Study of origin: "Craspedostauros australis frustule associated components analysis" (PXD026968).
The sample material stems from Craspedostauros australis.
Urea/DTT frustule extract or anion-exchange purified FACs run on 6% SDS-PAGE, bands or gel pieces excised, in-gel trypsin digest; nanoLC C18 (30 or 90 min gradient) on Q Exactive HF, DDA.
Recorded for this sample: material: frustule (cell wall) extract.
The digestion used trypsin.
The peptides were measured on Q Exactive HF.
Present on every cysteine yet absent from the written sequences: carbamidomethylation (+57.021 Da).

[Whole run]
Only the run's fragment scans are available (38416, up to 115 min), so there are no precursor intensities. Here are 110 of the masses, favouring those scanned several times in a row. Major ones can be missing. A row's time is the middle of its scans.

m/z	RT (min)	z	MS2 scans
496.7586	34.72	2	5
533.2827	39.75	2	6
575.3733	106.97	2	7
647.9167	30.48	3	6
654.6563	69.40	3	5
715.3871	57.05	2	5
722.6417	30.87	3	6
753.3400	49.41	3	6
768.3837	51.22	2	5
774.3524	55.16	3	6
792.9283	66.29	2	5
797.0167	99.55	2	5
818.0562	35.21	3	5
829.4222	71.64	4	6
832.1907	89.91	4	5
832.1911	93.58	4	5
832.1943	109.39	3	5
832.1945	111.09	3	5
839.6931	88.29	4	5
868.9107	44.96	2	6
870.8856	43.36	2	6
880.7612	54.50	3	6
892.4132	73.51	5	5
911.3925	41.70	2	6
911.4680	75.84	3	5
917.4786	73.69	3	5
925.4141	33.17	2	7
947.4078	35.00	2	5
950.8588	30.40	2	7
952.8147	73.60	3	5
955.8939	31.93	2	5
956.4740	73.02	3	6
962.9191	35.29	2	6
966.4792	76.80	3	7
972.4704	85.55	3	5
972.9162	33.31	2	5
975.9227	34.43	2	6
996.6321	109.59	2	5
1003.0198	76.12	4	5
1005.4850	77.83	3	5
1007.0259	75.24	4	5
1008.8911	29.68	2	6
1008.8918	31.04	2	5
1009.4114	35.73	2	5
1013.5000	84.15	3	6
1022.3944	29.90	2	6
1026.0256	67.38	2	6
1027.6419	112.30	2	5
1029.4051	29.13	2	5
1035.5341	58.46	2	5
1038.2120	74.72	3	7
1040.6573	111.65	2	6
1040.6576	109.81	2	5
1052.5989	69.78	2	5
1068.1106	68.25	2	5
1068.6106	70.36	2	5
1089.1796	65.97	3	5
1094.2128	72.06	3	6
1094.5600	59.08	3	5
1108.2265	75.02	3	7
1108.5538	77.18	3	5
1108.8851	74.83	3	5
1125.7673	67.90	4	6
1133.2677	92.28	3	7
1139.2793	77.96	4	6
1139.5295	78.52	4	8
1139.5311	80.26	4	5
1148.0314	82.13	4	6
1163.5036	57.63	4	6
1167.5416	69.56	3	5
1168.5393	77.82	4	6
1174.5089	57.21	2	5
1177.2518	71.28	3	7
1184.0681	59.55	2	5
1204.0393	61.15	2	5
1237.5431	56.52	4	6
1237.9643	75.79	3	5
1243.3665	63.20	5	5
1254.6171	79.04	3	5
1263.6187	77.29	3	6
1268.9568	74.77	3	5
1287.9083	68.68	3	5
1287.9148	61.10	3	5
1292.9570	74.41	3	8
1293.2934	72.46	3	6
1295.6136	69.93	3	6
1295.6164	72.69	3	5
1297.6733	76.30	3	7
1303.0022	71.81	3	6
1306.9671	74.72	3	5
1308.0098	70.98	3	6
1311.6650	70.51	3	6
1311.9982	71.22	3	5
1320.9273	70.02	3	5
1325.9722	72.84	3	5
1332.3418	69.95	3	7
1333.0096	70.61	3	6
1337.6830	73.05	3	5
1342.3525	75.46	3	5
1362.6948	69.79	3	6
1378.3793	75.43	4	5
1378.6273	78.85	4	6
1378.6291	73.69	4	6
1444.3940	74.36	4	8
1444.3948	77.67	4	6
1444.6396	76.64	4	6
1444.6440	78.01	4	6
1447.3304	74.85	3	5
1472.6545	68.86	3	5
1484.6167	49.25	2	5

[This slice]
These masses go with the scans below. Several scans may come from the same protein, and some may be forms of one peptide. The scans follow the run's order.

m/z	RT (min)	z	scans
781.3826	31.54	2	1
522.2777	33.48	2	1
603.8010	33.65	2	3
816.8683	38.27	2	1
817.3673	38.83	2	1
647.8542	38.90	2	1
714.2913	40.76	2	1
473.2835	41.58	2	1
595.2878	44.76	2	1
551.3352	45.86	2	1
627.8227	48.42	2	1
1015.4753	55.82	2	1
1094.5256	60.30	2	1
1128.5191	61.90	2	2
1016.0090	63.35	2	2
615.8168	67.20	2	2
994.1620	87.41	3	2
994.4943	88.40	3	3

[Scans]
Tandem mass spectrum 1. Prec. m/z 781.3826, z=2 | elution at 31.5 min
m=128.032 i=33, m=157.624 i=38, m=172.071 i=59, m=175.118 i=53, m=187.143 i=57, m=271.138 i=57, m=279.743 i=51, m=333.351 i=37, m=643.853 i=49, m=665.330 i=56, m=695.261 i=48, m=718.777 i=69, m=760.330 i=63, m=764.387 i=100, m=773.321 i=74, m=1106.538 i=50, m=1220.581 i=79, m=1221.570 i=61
Fragment assignments: y1 +R 175.118 | y8 764.387 | y11 +NEV 1106.538 | y12 +N 1220.581 | b2 +GN 172.071 | b3 +V 271.138
Peptide call: GNVANNEVVTTGSGSR
ID confidence: fairly confident
Competing matches: none close

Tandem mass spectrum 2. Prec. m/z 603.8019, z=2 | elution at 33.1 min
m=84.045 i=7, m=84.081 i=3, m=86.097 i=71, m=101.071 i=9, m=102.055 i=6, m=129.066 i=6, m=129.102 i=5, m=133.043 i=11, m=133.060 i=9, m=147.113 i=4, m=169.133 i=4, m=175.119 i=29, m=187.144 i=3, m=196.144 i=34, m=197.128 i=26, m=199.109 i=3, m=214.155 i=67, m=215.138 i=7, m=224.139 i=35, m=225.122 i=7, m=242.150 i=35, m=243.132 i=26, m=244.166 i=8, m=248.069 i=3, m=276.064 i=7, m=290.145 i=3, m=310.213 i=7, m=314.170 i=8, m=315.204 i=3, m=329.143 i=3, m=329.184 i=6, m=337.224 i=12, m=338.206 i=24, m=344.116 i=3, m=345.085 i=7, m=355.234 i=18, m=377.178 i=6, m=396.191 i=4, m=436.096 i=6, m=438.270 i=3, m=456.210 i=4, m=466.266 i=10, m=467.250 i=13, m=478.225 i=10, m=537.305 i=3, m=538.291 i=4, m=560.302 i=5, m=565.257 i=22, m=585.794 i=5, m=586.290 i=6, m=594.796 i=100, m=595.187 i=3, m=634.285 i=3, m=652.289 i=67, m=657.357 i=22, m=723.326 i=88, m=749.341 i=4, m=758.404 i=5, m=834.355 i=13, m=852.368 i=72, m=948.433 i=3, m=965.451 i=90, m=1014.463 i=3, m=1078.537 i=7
Fragment assignments: y1 +R 175.119 | y2 +D 290.145 | y3 +S 377.178 | y4 +T 478.225 | y5 +S 565.257 | y6 +S 652.289 | y7 +A 723.326 | y8 +E 852.368 | y9 +L 965.451 | y10 +L 1078.537 | b2 +QL 242.150 | b3 +L 355.234 | y8-H2O 834.355 | y9-NH3 948.433 | b2-H2O 224.139 | b2-NH3 225.122 | b3-H2O 337.224 | b3-NH3 338.206 | b4-H2O 466.266 | b4-NH3 467.250 | b5-H2O 537.305 | b5-NH3 538.291 | a1 101.071 | a2 214.155 | parent-H2O^2+ 594.796 | int(LE-CO) 215.138 | int(LE) 243.132 | int(LEA) 314.170 | imm(E-H2O) 84.045 | imm(L/I) 86.097 | imm(E) 102.055
Peptide call: QLLEASSTSDR
ID confidence: confident
Competing matches: none close

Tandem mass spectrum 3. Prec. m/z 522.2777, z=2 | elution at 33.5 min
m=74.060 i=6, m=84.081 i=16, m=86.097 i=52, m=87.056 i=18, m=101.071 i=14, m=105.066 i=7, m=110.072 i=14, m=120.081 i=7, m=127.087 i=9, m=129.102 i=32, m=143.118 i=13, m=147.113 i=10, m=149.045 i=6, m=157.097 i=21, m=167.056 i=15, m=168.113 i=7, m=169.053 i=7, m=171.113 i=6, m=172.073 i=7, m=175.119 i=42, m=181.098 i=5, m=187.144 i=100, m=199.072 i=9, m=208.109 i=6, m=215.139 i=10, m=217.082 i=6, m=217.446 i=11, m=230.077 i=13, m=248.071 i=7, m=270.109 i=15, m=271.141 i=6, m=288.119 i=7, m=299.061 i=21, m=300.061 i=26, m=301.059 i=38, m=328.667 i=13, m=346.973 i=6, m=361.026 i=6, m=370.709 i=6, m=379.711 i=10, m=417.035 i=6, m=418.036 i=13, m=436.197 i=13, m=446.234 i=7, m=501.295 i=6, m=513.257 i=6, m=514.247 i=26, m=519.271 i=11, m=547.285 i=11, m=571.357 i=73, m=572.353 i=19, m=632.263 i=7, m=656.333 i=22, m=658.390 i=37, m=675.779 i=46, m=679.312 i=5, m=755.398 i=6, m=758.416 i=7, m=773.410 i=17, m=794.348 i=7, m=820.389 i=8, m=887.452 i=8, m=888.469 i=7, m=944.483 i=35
Fragment assignments: y1 +R 175.119 | y5 571.357 | y6 +S 658.390 | y7 +D 773.410 | y8 +N 887.452 | y9 +G 944.483 | b2 +VG 157.097 | b3 +N 271.141 | a2 129.102 | imm(L/I) 86.097 | imm(N) 87.056
Peptide call: VGNDSPSLVR
ID confidence: confident
Competing matches: none close

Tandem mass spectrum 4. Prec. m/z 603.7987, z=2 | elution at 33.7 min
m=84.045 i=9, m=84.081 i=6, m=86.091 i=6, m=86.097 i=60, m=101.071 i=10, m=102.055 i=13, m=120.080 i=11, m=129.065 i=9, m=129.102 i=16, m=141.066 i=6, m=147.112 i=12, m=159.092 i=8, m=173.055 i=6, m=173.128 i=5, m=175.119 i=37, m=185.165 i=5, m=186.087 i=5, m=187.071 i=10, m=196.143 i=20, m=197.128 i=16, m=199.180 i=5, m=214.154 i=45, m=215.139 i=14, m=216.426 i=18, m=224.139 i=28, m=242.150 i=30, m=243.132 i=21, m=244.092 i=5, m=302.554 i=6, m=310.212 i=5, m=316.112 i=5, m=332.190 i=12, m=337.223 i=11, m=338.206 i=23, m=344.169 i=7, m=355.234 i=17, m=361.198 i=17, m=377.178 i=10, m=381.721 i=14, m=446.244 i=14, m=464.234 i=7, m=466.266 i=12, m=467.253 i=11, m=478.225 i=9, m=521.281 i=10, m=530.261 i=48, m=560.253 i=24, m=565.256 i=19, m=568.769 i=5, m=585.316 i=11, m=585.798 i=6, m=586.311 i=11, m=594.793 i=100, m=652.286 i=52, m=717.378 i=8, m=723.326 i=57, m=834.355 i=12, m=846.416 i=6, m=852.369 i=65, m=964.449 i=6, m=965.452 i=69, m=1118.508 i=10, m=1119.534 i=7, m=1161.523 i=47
The same precursor as scan 2. Recurring here: scan 2's y1, y3, y4, y5, y6, y7, y8 and y9.
Fragment assignments: y1 +R 175.119 | y3 +SD 377.178 | y4 +T 478.225 | y5 +S 565.256 | y6 +S 652.286 | y7 +A 723.326 | y8 +E 852.369 | y9 +L 965.452 | b2 +QL 242.150 | b3 +L 355.234 | y8-H2O 834.355 | b2-H2O 224.139 | b3-H2O 337.223 | b3-NH3 338.206 | b4-H2O 466.266 | b4-NH3 467.253 | a1 101.071 | a2 214.154 | parent-H2O^2+ 594.793 | int(LE-CO) 215.139 | int(LE) 243.132 | imm(E-H2O) 84.045 | imm(L/I) 86.097 | imm(E) 102.055
Peptide call: QLLEASSTSDR
ID confidence: fairly confident
Competing matches: none close

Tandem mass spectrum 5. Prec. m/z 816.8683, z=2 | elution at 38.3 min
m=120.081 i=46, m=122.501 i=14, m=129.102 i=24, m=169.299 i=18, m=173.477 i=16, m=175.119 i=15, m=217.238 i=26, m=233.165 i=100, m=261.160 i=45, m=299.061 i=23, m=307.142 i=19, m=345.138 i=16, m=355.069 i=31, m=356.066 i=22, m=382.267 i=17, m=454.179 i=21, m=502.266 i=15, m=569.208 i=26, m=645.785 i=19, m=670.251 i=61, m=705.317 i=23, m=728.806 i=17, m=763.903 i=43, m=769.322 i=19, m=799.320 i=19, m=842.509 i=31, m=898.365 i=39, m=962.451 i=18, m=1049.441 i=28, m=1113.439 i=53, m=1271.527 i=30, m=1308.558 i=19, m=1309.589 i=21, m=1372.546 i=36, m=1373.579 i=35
Fragment assignments: y2 +CK 307.142 | y3 +M(ox) 454.179 | y4 +D 569.208 | y5 +T 670.251 | y6 +V 769.322 | y7 +E 898.365 | y9 +SQ 1113.439 | y11 +GT 1271.527 | b2 +LF 261.160 | y1-H2O 129.102 | b5-H2O 502.266 | b12-H2O 1308.558 | a2 233.165 | int(SQE) 345.138 | imm(F) 120.081
Peptide call: LFTGTSQEVTDM(ox)CK
ID confidence: confident
Competing matches: none close

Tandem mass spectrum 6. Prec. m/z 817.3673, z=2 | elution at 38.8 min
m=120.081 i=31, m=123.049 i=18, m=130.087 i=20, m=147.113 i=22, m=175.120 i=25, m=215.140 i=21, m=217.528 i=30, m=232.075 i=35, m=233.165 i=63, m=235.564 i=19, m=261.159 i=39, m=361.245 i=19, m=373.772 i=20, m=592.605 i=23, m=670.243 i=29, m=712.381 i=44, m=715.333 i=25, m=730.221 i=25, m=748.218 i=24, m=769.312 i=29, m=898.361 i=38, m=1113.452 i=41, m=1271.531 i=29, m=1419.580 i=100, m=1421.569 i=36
Fragment assignments: y1 +K 147.113 | y5 670.243 | y6 +V 769.312 | y7 +E 898.361 | y9 +SQ 1113.452 | y11 +GT 1271.531 | b2 +LF 261.159 | y1-NH3 130.087 | a2 233.165 | imm(F) 120.081
Peptide call: LFTGTSQEVTDM(ox)CK selected as M+1
ID confidence: confident
Competing matches: none close

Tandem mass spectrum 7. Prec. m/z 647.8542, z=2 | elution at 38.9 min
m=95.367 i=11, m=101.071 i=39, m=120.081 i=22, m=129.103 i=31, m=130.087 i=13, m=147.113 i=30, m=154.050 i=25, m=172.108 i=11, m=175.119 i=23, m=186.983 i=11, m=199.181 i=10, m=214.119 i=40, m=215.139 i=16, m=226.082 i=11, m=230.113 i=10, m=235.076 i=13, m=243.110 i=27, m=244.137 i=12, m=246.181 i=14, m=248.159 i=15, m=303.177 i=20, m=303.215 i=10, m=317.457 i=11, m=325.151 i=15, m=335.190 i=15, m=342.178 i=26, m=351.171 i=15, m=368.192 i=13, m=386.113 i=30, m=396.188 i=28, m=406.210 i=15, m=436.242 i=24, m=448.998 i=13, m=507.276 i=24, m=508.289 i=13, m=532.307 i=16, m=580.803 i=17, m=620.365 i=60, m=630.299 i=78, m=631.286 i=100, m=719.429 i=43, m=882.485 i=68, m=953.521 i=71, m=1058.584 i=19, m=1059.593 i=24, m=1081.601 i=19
Fragment assignments: y1 +K 147.113 | y2 +T 248.159 | y3 +S 335.190 | y4 +T 436.242 | y5 +A 507.276 | y6 +I 620.365 | y7 +V 719.429 | y8 +Y 882.485 | y9 +A 953.521 | y10 +Q 1081.601 | b2 +VN 214.119 | b3 +Q 342.178 | y1-H2O 129.103 | y1-NH3 130.087 | b3-NH3 325.151 | b4-NH3 396.188 | int(NQ) 243.110 | imm(Q) 101.071
Peptide call: VNQAYVIATSTK
ID confidence: confident
Competing matches: none close

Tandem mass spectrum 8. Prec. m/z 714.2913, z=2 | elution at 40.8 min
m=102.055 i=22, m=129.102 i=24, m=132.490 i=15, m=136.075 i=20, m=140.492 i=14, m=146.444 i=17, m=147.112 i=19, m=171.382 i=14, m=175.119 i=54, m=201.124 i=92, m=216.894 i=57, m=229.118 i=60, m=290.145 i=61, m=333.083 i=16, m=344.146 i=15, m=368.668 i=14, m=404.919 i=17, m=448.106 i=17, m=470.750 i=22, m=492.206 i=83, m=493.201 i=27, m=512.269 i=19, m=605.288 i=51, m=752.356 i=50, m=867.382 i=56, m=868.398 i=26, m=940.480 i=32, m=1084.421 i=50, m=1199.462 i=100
Fragment assignments: y1 +R 175.119 | y2 +D 290.145 | y4 +SD 492.206 | y5 +I 605.288 | y6 +F 752.356 | y7 +D 867.382 | y10 +DGC 1199.462 | b2 +VE 229.118 | b3 +D 344.146 | a2 201.124 | imm(E) 102.055
Peptide call: VEDGCDFISDDR
ID confidence: confident
Competing matches: none close

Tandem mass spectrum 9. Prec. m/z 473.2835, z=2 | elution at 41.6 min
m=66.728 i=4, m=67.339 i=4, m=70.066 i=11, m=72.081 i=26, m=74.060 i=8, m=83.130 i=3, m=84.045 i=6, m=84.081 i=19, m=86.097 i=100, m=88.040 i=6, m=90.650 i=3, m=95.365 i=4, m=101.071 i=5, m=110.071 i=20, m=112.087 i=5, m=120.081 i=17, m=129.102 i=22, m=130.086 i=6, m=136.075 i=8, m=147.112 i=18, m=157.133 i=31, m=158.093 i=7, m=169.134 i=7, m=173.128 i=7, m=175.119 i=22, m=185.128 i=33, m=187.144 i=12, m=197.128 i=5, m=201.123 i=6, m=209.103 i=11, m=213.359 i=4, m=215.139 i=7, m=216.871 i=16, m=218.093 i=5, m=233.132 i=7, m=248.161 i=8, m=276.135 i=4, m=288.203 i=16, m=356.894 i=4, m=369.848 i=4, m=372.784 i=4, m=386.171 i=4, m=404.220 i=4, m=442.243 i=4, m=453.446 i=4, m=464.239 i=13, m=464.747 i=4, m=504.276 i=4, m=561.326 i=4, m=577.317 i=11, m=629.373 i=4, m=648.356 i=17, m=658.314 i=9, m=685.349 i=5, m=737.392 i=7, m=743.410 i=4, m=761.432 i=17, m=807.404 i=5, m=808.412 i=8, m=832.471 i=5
Fragment assignments: y1 +K 147.112 | y2 +T 248.161 | y4 +SE 464.239 | y5 +I 577.317 | y6 +A 648.356 | y7 +L 761.432 | y8 +A 832.471 | b2 +LA 185.128 | y1-H2O 129.102 | y1-NH3 130.086 | a2 157.133 | imm(T) 74.060 | imm(E-H2O) 84.045 | imm(K-NH3) 84.081 | imm(L/I) 86.097
Peptide call: LALAISETK
ID confidence: confident
Competing matches: none close

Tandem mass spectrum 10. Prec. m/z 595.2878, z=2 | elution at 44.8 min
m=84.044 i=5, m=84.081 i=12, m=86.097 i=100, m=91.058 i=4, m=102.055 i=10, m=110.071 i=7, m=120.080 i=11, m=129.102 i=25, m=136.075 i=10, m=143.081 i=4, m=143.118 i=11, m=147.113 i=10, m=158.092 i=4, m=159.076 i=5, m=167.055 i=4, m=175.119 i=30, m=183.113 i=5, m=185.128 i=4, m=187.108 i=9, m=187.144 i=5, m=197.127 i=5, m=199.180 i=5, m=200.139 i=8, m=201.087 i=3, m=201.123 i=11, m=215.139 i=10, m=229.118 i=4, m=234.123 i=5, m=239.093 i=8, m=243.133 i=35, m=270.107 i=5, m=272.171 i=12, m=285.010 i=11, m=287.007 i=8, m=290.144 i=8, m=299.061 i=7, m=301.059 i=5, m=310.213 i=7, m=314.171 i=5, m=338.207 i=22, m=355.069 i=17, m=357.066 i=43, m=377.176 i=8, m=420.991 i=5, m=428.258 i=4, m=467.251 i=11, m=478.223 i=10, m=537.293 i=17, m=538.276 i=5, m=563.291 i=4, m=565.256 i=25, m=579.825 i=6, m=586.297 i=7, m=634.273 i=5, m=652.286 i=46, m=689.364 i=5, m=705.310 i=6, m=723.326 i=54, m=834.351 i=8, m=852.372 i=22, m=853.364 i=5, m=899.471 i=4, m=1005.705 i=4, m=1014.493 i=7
Compared with scan 4, this peptide measures about 17.02 Da lighter. The peaks in common include scan 4's y1, y3, y4, y5, y6, y7 and y8. Moved by the same mass: scan 4's b3 to 338.207.
Fragment assignments: y1 +R 175.119 | y2 +D 290.144 | y3 +S 377.176 | y4 +T 478.223 | y5 +S 565.256 | y6 +S 652.286 | y7 +A 723.326 | y8 +E 852.372 | b3 +(pyro)-QLL 338.207 | b4 +E 467.251 | y1-NH3 158.092 | y6-H2O 634.273 | y7-H2O 705.310 | y8-H2O 834.351 | a1 84.044 | a2 197.127 | a3 310.213 | int(AS) 159.076 | int(EA) 201.087 | int(LE-CO) 215.139 | int(LE) 243.133 | int(LEA) 314.171 | imm(L/I) 86.097 | imm(E) 102.055
Peptide call: (pyro)-QLLEASSTSDR
ID confidence: confident
Competing matches: none close

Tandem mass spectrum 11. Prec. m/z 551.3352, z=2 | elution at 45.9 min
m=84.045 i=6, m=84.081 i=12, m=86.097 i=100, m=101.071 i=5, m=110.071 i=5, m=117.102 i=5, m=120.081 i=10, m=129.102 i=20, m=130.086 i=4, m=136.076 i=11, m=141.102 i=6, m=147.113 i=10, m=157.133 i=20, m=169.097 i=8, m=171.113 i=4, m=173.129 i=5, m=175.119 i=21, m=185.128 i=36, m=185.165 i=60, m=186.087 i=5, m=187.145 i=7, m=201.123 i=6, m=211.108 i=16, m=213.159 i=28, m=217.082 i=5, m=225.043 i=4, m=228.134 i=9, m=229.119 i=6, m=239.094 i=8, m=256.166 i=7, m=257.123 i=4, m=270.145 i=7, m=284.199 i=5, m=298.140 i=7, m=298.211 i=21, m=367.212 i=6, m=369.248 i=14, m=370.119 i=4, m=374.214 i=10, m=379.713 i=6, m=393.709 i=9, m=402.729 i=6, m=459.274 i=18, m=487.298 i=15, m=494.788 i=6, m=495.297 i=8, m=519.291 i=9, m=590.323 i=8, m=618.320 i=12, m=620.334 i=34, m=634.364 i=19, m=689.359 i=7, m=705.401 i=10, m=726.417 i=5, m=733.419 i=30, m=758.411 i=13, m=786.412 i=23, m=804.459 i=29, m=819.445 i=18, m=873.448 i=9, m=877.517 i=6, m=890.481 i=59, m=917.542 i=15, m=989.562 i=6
Compared with scan 9, the neutral mass is about 156.10 Da heavier. Recurring here: that scan's b2. Moved by the same mass: scan 9's y4 to 620.334 (y5 here), y5 to 733.419 (y6 here), y6 to 804.459 (y7 here), y7 to 917.542 (y8 here).
Fragment assignments: y1 +R 175.119 | y5 620.334 | y6 +I 733.419 | y6^2+ 367.212 | y7 +A 804.459 | y7^2+ 402.729 | y8 +L 917.542 | y8^2+ 459.274 | y9^2+ +A 494.788 | b2 +LA 185.128 | b3 +L 298.211 | b4 +A 369.248 | a2 157.133 | int(ALA) 256.166 | imm(E-H2O) 84.045 | imm(K-NH3) 84.081 | imm(L/I) 86.097
Peptide call: LALAISETKR
ID confidence: confident
Competing matches: none close

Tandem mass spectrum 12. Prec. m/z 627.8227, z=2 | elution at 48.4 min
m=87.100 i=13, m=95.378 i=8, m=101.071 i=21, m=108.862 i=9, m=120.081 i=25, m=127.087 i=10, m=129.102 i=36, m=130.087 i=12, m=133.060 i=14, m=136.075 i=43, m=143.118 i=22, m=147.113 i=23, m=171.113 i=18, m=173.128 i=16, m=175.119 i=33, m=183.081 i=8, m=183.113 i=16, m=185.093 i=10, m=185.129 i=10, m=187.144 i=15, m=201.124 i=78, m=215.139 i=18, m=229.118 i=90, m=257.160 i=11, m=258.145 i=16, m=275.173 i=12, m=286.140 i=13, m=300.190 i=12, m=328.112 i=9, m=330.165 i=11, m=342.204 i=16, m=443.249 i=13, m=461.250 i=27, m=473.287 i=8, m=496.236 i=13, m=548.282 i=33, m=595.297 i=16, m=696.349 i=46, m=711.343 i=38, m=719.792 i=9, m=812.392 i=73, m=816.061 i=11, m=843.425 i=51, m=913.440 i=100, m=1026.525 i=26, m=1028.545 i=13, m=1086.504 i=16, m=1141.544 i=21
Fragment assignments: y1 +K 147.113 | y2 +Q 275.173 | y3 +W 461.250 | y4 +S 548.282 | y5 +Y 711.343 | y6 +T 812.392 | y7 +T 913.440 | y8 +I 1026.525 | y9 +D 1141.544 | b2 +LD 229.118 | b3 +I 342.204 | b4 +T 443.249 | y1-H2O 129.102 | y1-NH3 130.087 | y2-H2O 257.160 | y2-NH3 258.145 | a2 201.124 | int(IT-CO) 187.144 | int(IT) 215.139 | int(DIT) 330.165 | imm(Q) 101.071 | imm(Y) 136.075
Peptide call: LDITTYSWQK
ID confidence: confident
Competing matches: none close

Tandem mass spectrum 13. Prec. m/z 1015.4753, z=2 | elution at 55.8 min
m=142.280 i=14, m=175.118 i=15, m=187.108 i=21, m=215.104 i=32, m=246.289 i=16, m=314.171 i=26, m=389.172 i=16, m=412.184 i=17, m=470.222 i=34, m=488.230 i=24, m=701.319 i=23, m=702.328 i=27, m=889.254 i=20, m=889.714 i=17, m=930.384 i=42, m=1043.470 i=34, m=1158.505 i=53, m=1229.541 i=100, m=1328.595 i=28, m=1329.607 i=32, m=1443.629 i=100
Fragment assignments: y1 +R 175.118 | y5 701.319 | y7 +ND 930.384 | y8 +I 1043.470 | y9 +D 1158.505 | y10 +A 1229.541 | y11 +V 1328.595 | y12 +D 1443.629 | b2 +VD 215.104 | b3 +V 314.171 | b5 +SS 488.230 | b7 +VD 702.328 | b13 1329.607 | b5-H2O 470.222 | a2 187.108
Peptide call: VDVSSVDVADINDEYFSR
ID confidence: confident
Competing matches: none close

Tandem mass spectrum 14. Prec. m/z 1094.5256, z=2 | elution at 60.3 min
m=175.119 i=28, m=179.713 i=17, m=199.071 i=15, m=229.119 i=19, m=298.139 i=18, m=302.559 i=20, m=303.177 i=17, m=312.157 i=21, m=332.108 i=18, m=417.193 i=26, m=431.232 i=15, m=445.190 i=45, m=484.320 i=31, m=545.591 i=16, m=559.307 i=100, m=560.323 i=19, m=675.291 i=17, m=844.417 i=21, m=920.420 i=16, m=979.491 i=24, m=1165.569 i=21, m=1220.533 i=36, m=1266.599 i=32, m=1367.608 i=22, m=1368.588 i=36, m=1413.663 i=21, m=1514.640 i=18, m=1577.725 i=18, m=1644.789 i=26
Fragment assignments: y5 559.307 | y9 979.491 | y11 +AD 1165.569 | y12 +T 1266.599 | y13 +F 1413.663 | b4 445.190 | b2-H2O 199.071 | b3-H2O 298.139 | a4 417.193
Peptide call: DTVEVTEFTADYGSLPDLSK selected as M+1
ID confidence: fairly confident
Competing matches: none close

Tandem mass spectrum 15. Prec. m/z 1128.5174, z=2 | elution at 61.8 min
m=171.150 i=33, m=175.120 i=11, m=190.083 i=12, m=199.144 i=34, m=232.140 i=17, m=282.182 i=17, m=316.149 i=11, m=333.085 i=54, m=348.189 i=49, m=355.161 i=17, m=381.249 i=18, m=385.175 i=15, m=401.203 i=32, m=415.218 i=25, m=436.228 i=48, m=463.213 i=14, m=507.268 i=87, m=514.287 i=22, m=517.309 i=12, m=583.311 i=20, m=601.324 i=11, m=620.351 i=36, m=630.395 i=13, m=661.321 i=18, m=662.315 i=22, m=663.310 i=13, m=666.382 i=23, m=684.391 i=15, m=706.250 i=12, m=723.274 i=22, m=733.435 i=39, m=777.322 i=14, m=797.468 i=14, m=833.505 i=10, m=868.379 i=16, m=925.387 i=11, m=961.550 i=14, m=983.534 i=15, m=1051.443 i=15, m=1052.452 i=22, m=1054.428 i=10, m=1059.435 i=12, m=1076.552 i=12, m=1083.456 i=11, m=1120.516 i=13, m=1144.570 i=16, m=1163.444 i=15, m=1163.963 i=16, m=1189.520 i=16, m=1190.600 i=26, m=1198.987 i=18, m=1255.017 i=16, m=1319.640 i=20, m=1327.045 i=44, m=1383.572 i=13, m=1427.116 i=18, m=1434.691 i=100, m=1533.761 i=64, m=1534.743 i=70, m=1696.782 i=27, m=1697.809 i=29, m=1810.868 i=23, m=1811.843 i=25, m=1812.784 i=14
Fragment assignments: y1 +R 175.120 | y2 +G 232.140 | y4 +GF 436.228 | y5 +A 507.268 | y6 +I 620.351 | y7 +L 733.435 | y9 +EV 961.550 | y10 +D 1076.552 | y11 +N 1190.600 | y12 +E 1319.640 | y13 +D 1434.691 | y14 +V 1533.761 | y16 +NY 1810.868 | b3 +DGC 333.085 | b6 +LNY 723.274 | b6-NH3 706.250 | b10-NH3 1163.444
Peptide call: DGCLNYVDENDEVLIAGFGR
ID confidence: confident
Competing matches: none close

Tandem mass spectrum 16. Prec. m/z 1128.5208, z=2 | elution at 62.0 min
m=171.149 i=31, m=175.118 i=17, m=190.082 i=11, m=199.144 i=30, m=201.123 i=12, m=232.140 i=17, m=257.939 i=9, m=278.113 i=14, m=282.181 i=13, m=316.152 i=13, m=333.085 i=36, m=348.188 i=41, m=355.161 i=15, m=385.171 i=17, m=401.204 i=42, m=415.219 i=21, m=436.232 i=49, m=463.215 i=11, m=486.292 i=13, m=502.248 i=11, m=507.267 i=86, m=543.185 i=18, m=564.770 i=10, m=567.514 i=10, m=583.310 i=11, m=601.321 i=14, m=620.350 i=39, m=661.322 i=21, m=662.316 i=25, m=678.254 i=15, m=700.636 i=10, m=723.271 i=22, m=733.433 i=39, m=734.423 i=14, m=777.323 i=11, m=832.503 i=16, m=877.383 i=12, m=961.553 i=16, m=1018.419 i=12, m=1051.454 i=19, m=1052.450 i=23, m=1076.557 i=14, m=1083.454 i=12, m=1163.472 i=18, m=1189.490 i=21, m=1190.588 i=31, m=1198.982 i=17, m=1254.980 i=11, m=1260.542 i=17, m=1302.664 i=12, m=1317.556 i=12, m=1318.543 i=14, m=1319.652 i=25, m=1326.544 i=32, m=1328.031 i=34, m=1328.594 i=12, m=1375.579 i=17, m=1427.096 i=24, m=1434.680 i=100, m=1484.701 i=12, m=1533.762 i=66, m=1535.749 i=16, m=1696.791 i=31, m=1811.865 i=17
The same precursor as scan 15 and at about the same time. The peaks in common include scan 15's y5, y6, y7, y9, y10, y12, y13 and y14.
Fragment assignments: y1 +R 175.118 | y2 +G 232.140 | y4 +GF 436.232 | y5 +A 507.267 | y6 +I 620.350 | y7 +L 733.433 | y8 +V 832.503 | y9 +E 961.553 | y10 +D 1076.557 | y12 +EN 1319.652 | y13 +D 1434.680 | y14 +V 1533.762 | y15 +Y 1696.791 | b3 +DGC 333.085 | b6 +LNY 723.271 | b5-NH3 543.185 | int(NY) 278.113
Peptide call: DGCLNYVDENDEVLIAGFGR
ID confidence: confident
Competing matches: none close

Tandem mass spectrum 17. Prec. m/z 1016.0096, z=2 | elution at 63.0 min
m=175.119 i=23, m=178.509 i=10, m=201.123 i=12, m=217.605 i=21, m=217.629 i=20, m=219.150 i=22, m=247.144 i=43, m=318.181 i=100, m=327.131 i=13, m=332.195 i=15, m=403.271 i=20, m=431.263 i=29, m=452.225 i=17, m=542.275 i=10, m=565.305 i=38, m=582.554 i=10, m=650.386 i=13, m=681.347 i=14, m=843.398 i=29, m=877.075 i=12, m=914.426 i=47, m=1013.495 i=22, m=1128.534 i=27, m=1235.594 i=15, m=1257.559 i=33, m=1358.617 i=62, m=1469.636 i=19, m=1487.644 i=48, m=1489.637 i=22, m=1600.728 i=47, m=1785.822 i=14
Fragment assignments: y1 +R 175.119 | y4 +GGY 452.225 | y5 +I 565.305 | y7 +YD 843.398 | y8 +A 914.426 | y9 +V 1013.495 | y10 +D 1128.534 | y11 +E 1257.559 | y12 +T 1358.617 | y13 +E 1487.644 | y14 +L 1600.728 | b2 +FV 247.144 | b3 +A 318.181 | b4 +L 431.263 | y13-H2O 1469.636 | a2 219.150 | a4 403.271
Peptide call: FVALLETEDVAYDIGGYR
ID confidence: confident
Competing matches: none close

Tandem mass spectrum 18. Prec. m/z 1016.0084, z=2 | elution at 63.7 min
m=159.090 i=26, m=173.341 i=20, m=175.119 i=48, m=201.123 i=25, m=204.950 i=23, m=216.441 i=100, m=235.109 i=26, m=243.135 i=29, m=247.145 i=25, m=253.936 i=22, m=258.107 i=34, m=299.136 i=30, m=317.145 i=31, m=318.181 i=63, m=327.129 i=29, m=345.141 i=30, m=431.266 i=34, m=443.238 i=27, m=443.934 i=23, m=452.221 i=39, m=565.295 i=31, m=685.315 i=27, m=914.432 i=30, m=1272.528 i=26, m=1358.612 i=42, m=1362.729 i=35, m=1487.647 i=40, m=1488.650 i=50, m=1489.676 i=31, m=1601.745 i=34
The same precursor as scan 17. Shared peaks include scan 17's b2, b3, b4, y1, y4, y8, y12 and y13.
Fragment assignments: y1 +R 175.119 | y4 +GGY 452.221 | y8 914.432 | y12 1358.612 | y13 +E 1487.647 | b2 +FV 247.145 | b3 +A 318.181 | b4 +L 431.266 | y13 isotope 1488.650
Peptide call: FVALLETEDVAYDIGGYR
ID confidence: fairly confident
Competing matches: none close

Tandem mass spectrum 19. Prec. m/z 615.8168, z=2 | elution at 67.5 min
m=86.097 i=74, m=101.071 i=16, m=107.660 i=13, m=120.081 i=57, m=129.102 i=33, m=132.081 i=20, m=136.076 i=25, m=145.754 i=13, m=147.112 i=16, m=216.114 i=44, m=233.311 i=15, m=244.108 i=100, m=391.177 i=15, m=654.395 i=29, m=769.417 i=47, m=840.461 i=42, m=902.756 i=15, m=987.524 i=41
Fragment assignments: y1 +K 147.112 | y6 654.395 | y7 +D 769.417 | y8 +A 840.461 | y9 +F 987.524 | b2 +GW 244.108 | b3 +F 391.177 | y1-H2O 129.102 | a2 216.114 | imm(L/I) 86.097 | imm(F) 120.081
Peptide call: GWFADAVSHLK
ID confidence: confident
Competing matches: none close

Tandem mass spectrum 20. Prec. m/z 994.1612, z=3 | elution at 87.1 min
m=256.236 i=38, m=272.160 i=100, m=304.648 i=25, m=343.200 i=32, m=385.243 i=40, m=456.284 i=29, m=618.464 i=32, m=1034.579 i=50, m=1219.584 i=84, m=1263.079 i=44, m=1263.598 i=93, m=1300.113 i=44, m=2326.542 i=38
Fragment assignments: y9 1034.579 | y21^2+ 1219.584 | y22^2+ +S 1263.079 | b3 +SAL 272.160 | b4 +L 385.243 | b5 +A 456.284
Peptide call: SALLASPDLQSYFACHANPMALFNTIK
ID confidence: tentative
Competing matches: none close

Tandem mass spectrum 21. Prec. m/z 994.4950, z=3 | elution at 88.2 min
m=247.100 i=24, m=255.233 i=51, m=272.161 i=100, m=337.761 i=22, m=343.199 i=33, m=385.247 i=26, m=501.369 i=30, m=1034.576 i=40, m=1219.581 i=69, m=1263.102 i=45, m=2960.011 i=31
Fragment assignments: y9 1034.576 | y21^2+ 1219.581 | y22^2+ +S 1263.102 | b3 +SAL 272.161 | b4 +L 385.247
Peptide call: SALLASPDLQSYFACHANPMALFNTIK selected as M+1
ID confidence: tentative
Competing matches: none close

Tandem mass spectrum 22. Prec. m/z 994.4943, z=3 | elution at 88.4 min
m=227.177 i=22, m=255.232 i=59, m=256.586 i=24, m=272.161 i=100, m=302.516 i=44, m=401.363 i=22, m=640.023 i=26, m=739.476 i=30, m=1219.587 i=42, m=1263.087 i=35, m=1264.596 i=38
Fragment assignments: y21^2+ 1219.587 | y22^2+ +S 1263.087 | b3 +SAL 272.161 | int(LL) 227.177
Peptide call: SALLASPDLQSYFACHANPMALFNTIK selected as M+1
ID confidence: tentative
Competing matches: none close

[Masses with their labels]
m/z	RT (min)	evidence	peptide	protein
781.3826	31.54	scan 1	GNVANNEVVTTGSGSR	Uncharacterized protein (A0A7R9WRR3)
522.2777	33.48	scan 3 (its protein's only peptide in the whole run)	VGNDSPSLVR	PSMD12/CSN4-like N-terminal domain-containing protein (A0A7R9WU21) (rests on one peptide)
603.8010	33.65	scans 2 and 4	QLLEASSTSDR	Uncharacterized protein (A0A7R9WMG6)
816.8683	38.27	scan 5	LFTGTSQEVTDM(ox)CK	Uncharacterized protein (A0A7R9WMG6)
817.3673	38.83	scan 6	LFTGTSQEVTDM(ox)CK selected as M+1	Uncharacterized protein (A0A7R9WMG6)
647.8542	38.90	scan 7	VNQAYVIATSTK	60S ribosomal protein L6 (A0A7R9WU29)
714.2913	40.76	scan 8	VEDGCDFISDDR	phosphoserine transaminase (A0A7S0F4M4)
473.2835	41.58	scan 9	LALAISETK	phosphoserine transaminase (A0A7S0F4M4)
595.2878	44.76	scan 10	(pyro)-QLLEASSTSDR	Uncharacterized protein (A0A7R9WMG6)
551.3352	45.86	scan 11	LALAISETKR	phosphoserine transaminase (A0A7S0F4M4)
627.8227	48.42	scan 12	LDITTYSWQK	phosphoserine transaminase (A0A7S0F4M4)
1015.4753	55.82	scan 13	VDVSSVDVADINDEYFSR	60S ribosomal protein L6 (A0A7R9WU29)
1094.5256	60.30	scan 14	DTVEVTEFTADYGSLPDLSK selected as M+1	phosphoserine transaminase (A0A7S0F4M4)
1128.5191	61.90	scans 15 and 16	DGCLNYVDENDEVLIAGFGR	40S ribosomal protein S23 (A0A7R9ZST7)
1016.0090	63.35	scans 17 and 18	FVALLETEDVAYDIGGYR	phosphoserine transaminase (A0A7S0F4M4)
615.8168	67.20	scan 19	GWFADAVSHLK	phosphoserine transaminase (A0A7S0F4M4)
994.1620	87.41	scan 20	SALLASPDLQSYFACHANPMALFNTIK (uncertain)	Uncharacterized protein (A0A7R9WMG6), if the peptide is right
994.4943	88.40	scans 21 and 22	SALLASPDLQSYFACHANPMALFNTIK selected as M+1 (uncertain)	Uncharacterized protein (A0A7R9WMG6), if the peptide is right

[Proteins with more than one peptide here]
- Scans 2, 4, 5, 6 and 10: 2 peptides of Uncharacterized protein (CAUS1442_LOCUS1518, A0A7R9WMG6). These scans cover residues 60-84 of its 141 residues. Scans 20, 21 and 22 may belong here too.
- Scans 7 and 13: 2 peptides of 60S ribosomal protein L6 (CAUS1442_LOCUS5251, A0A7R9WU29). These scans cover residues 142-171 of its 240 residues.
- Scans 8, 9, 11, 12, 14, 17, 18 and 19: 7 peptides of phosphoserine transaminase (CAUS1442_LOCUS12577, A0A7S0F4M4). These scans cover residues 42-51, 96-106, 109-128, 148-159, 181-190 and 320-337 of its 373 residues.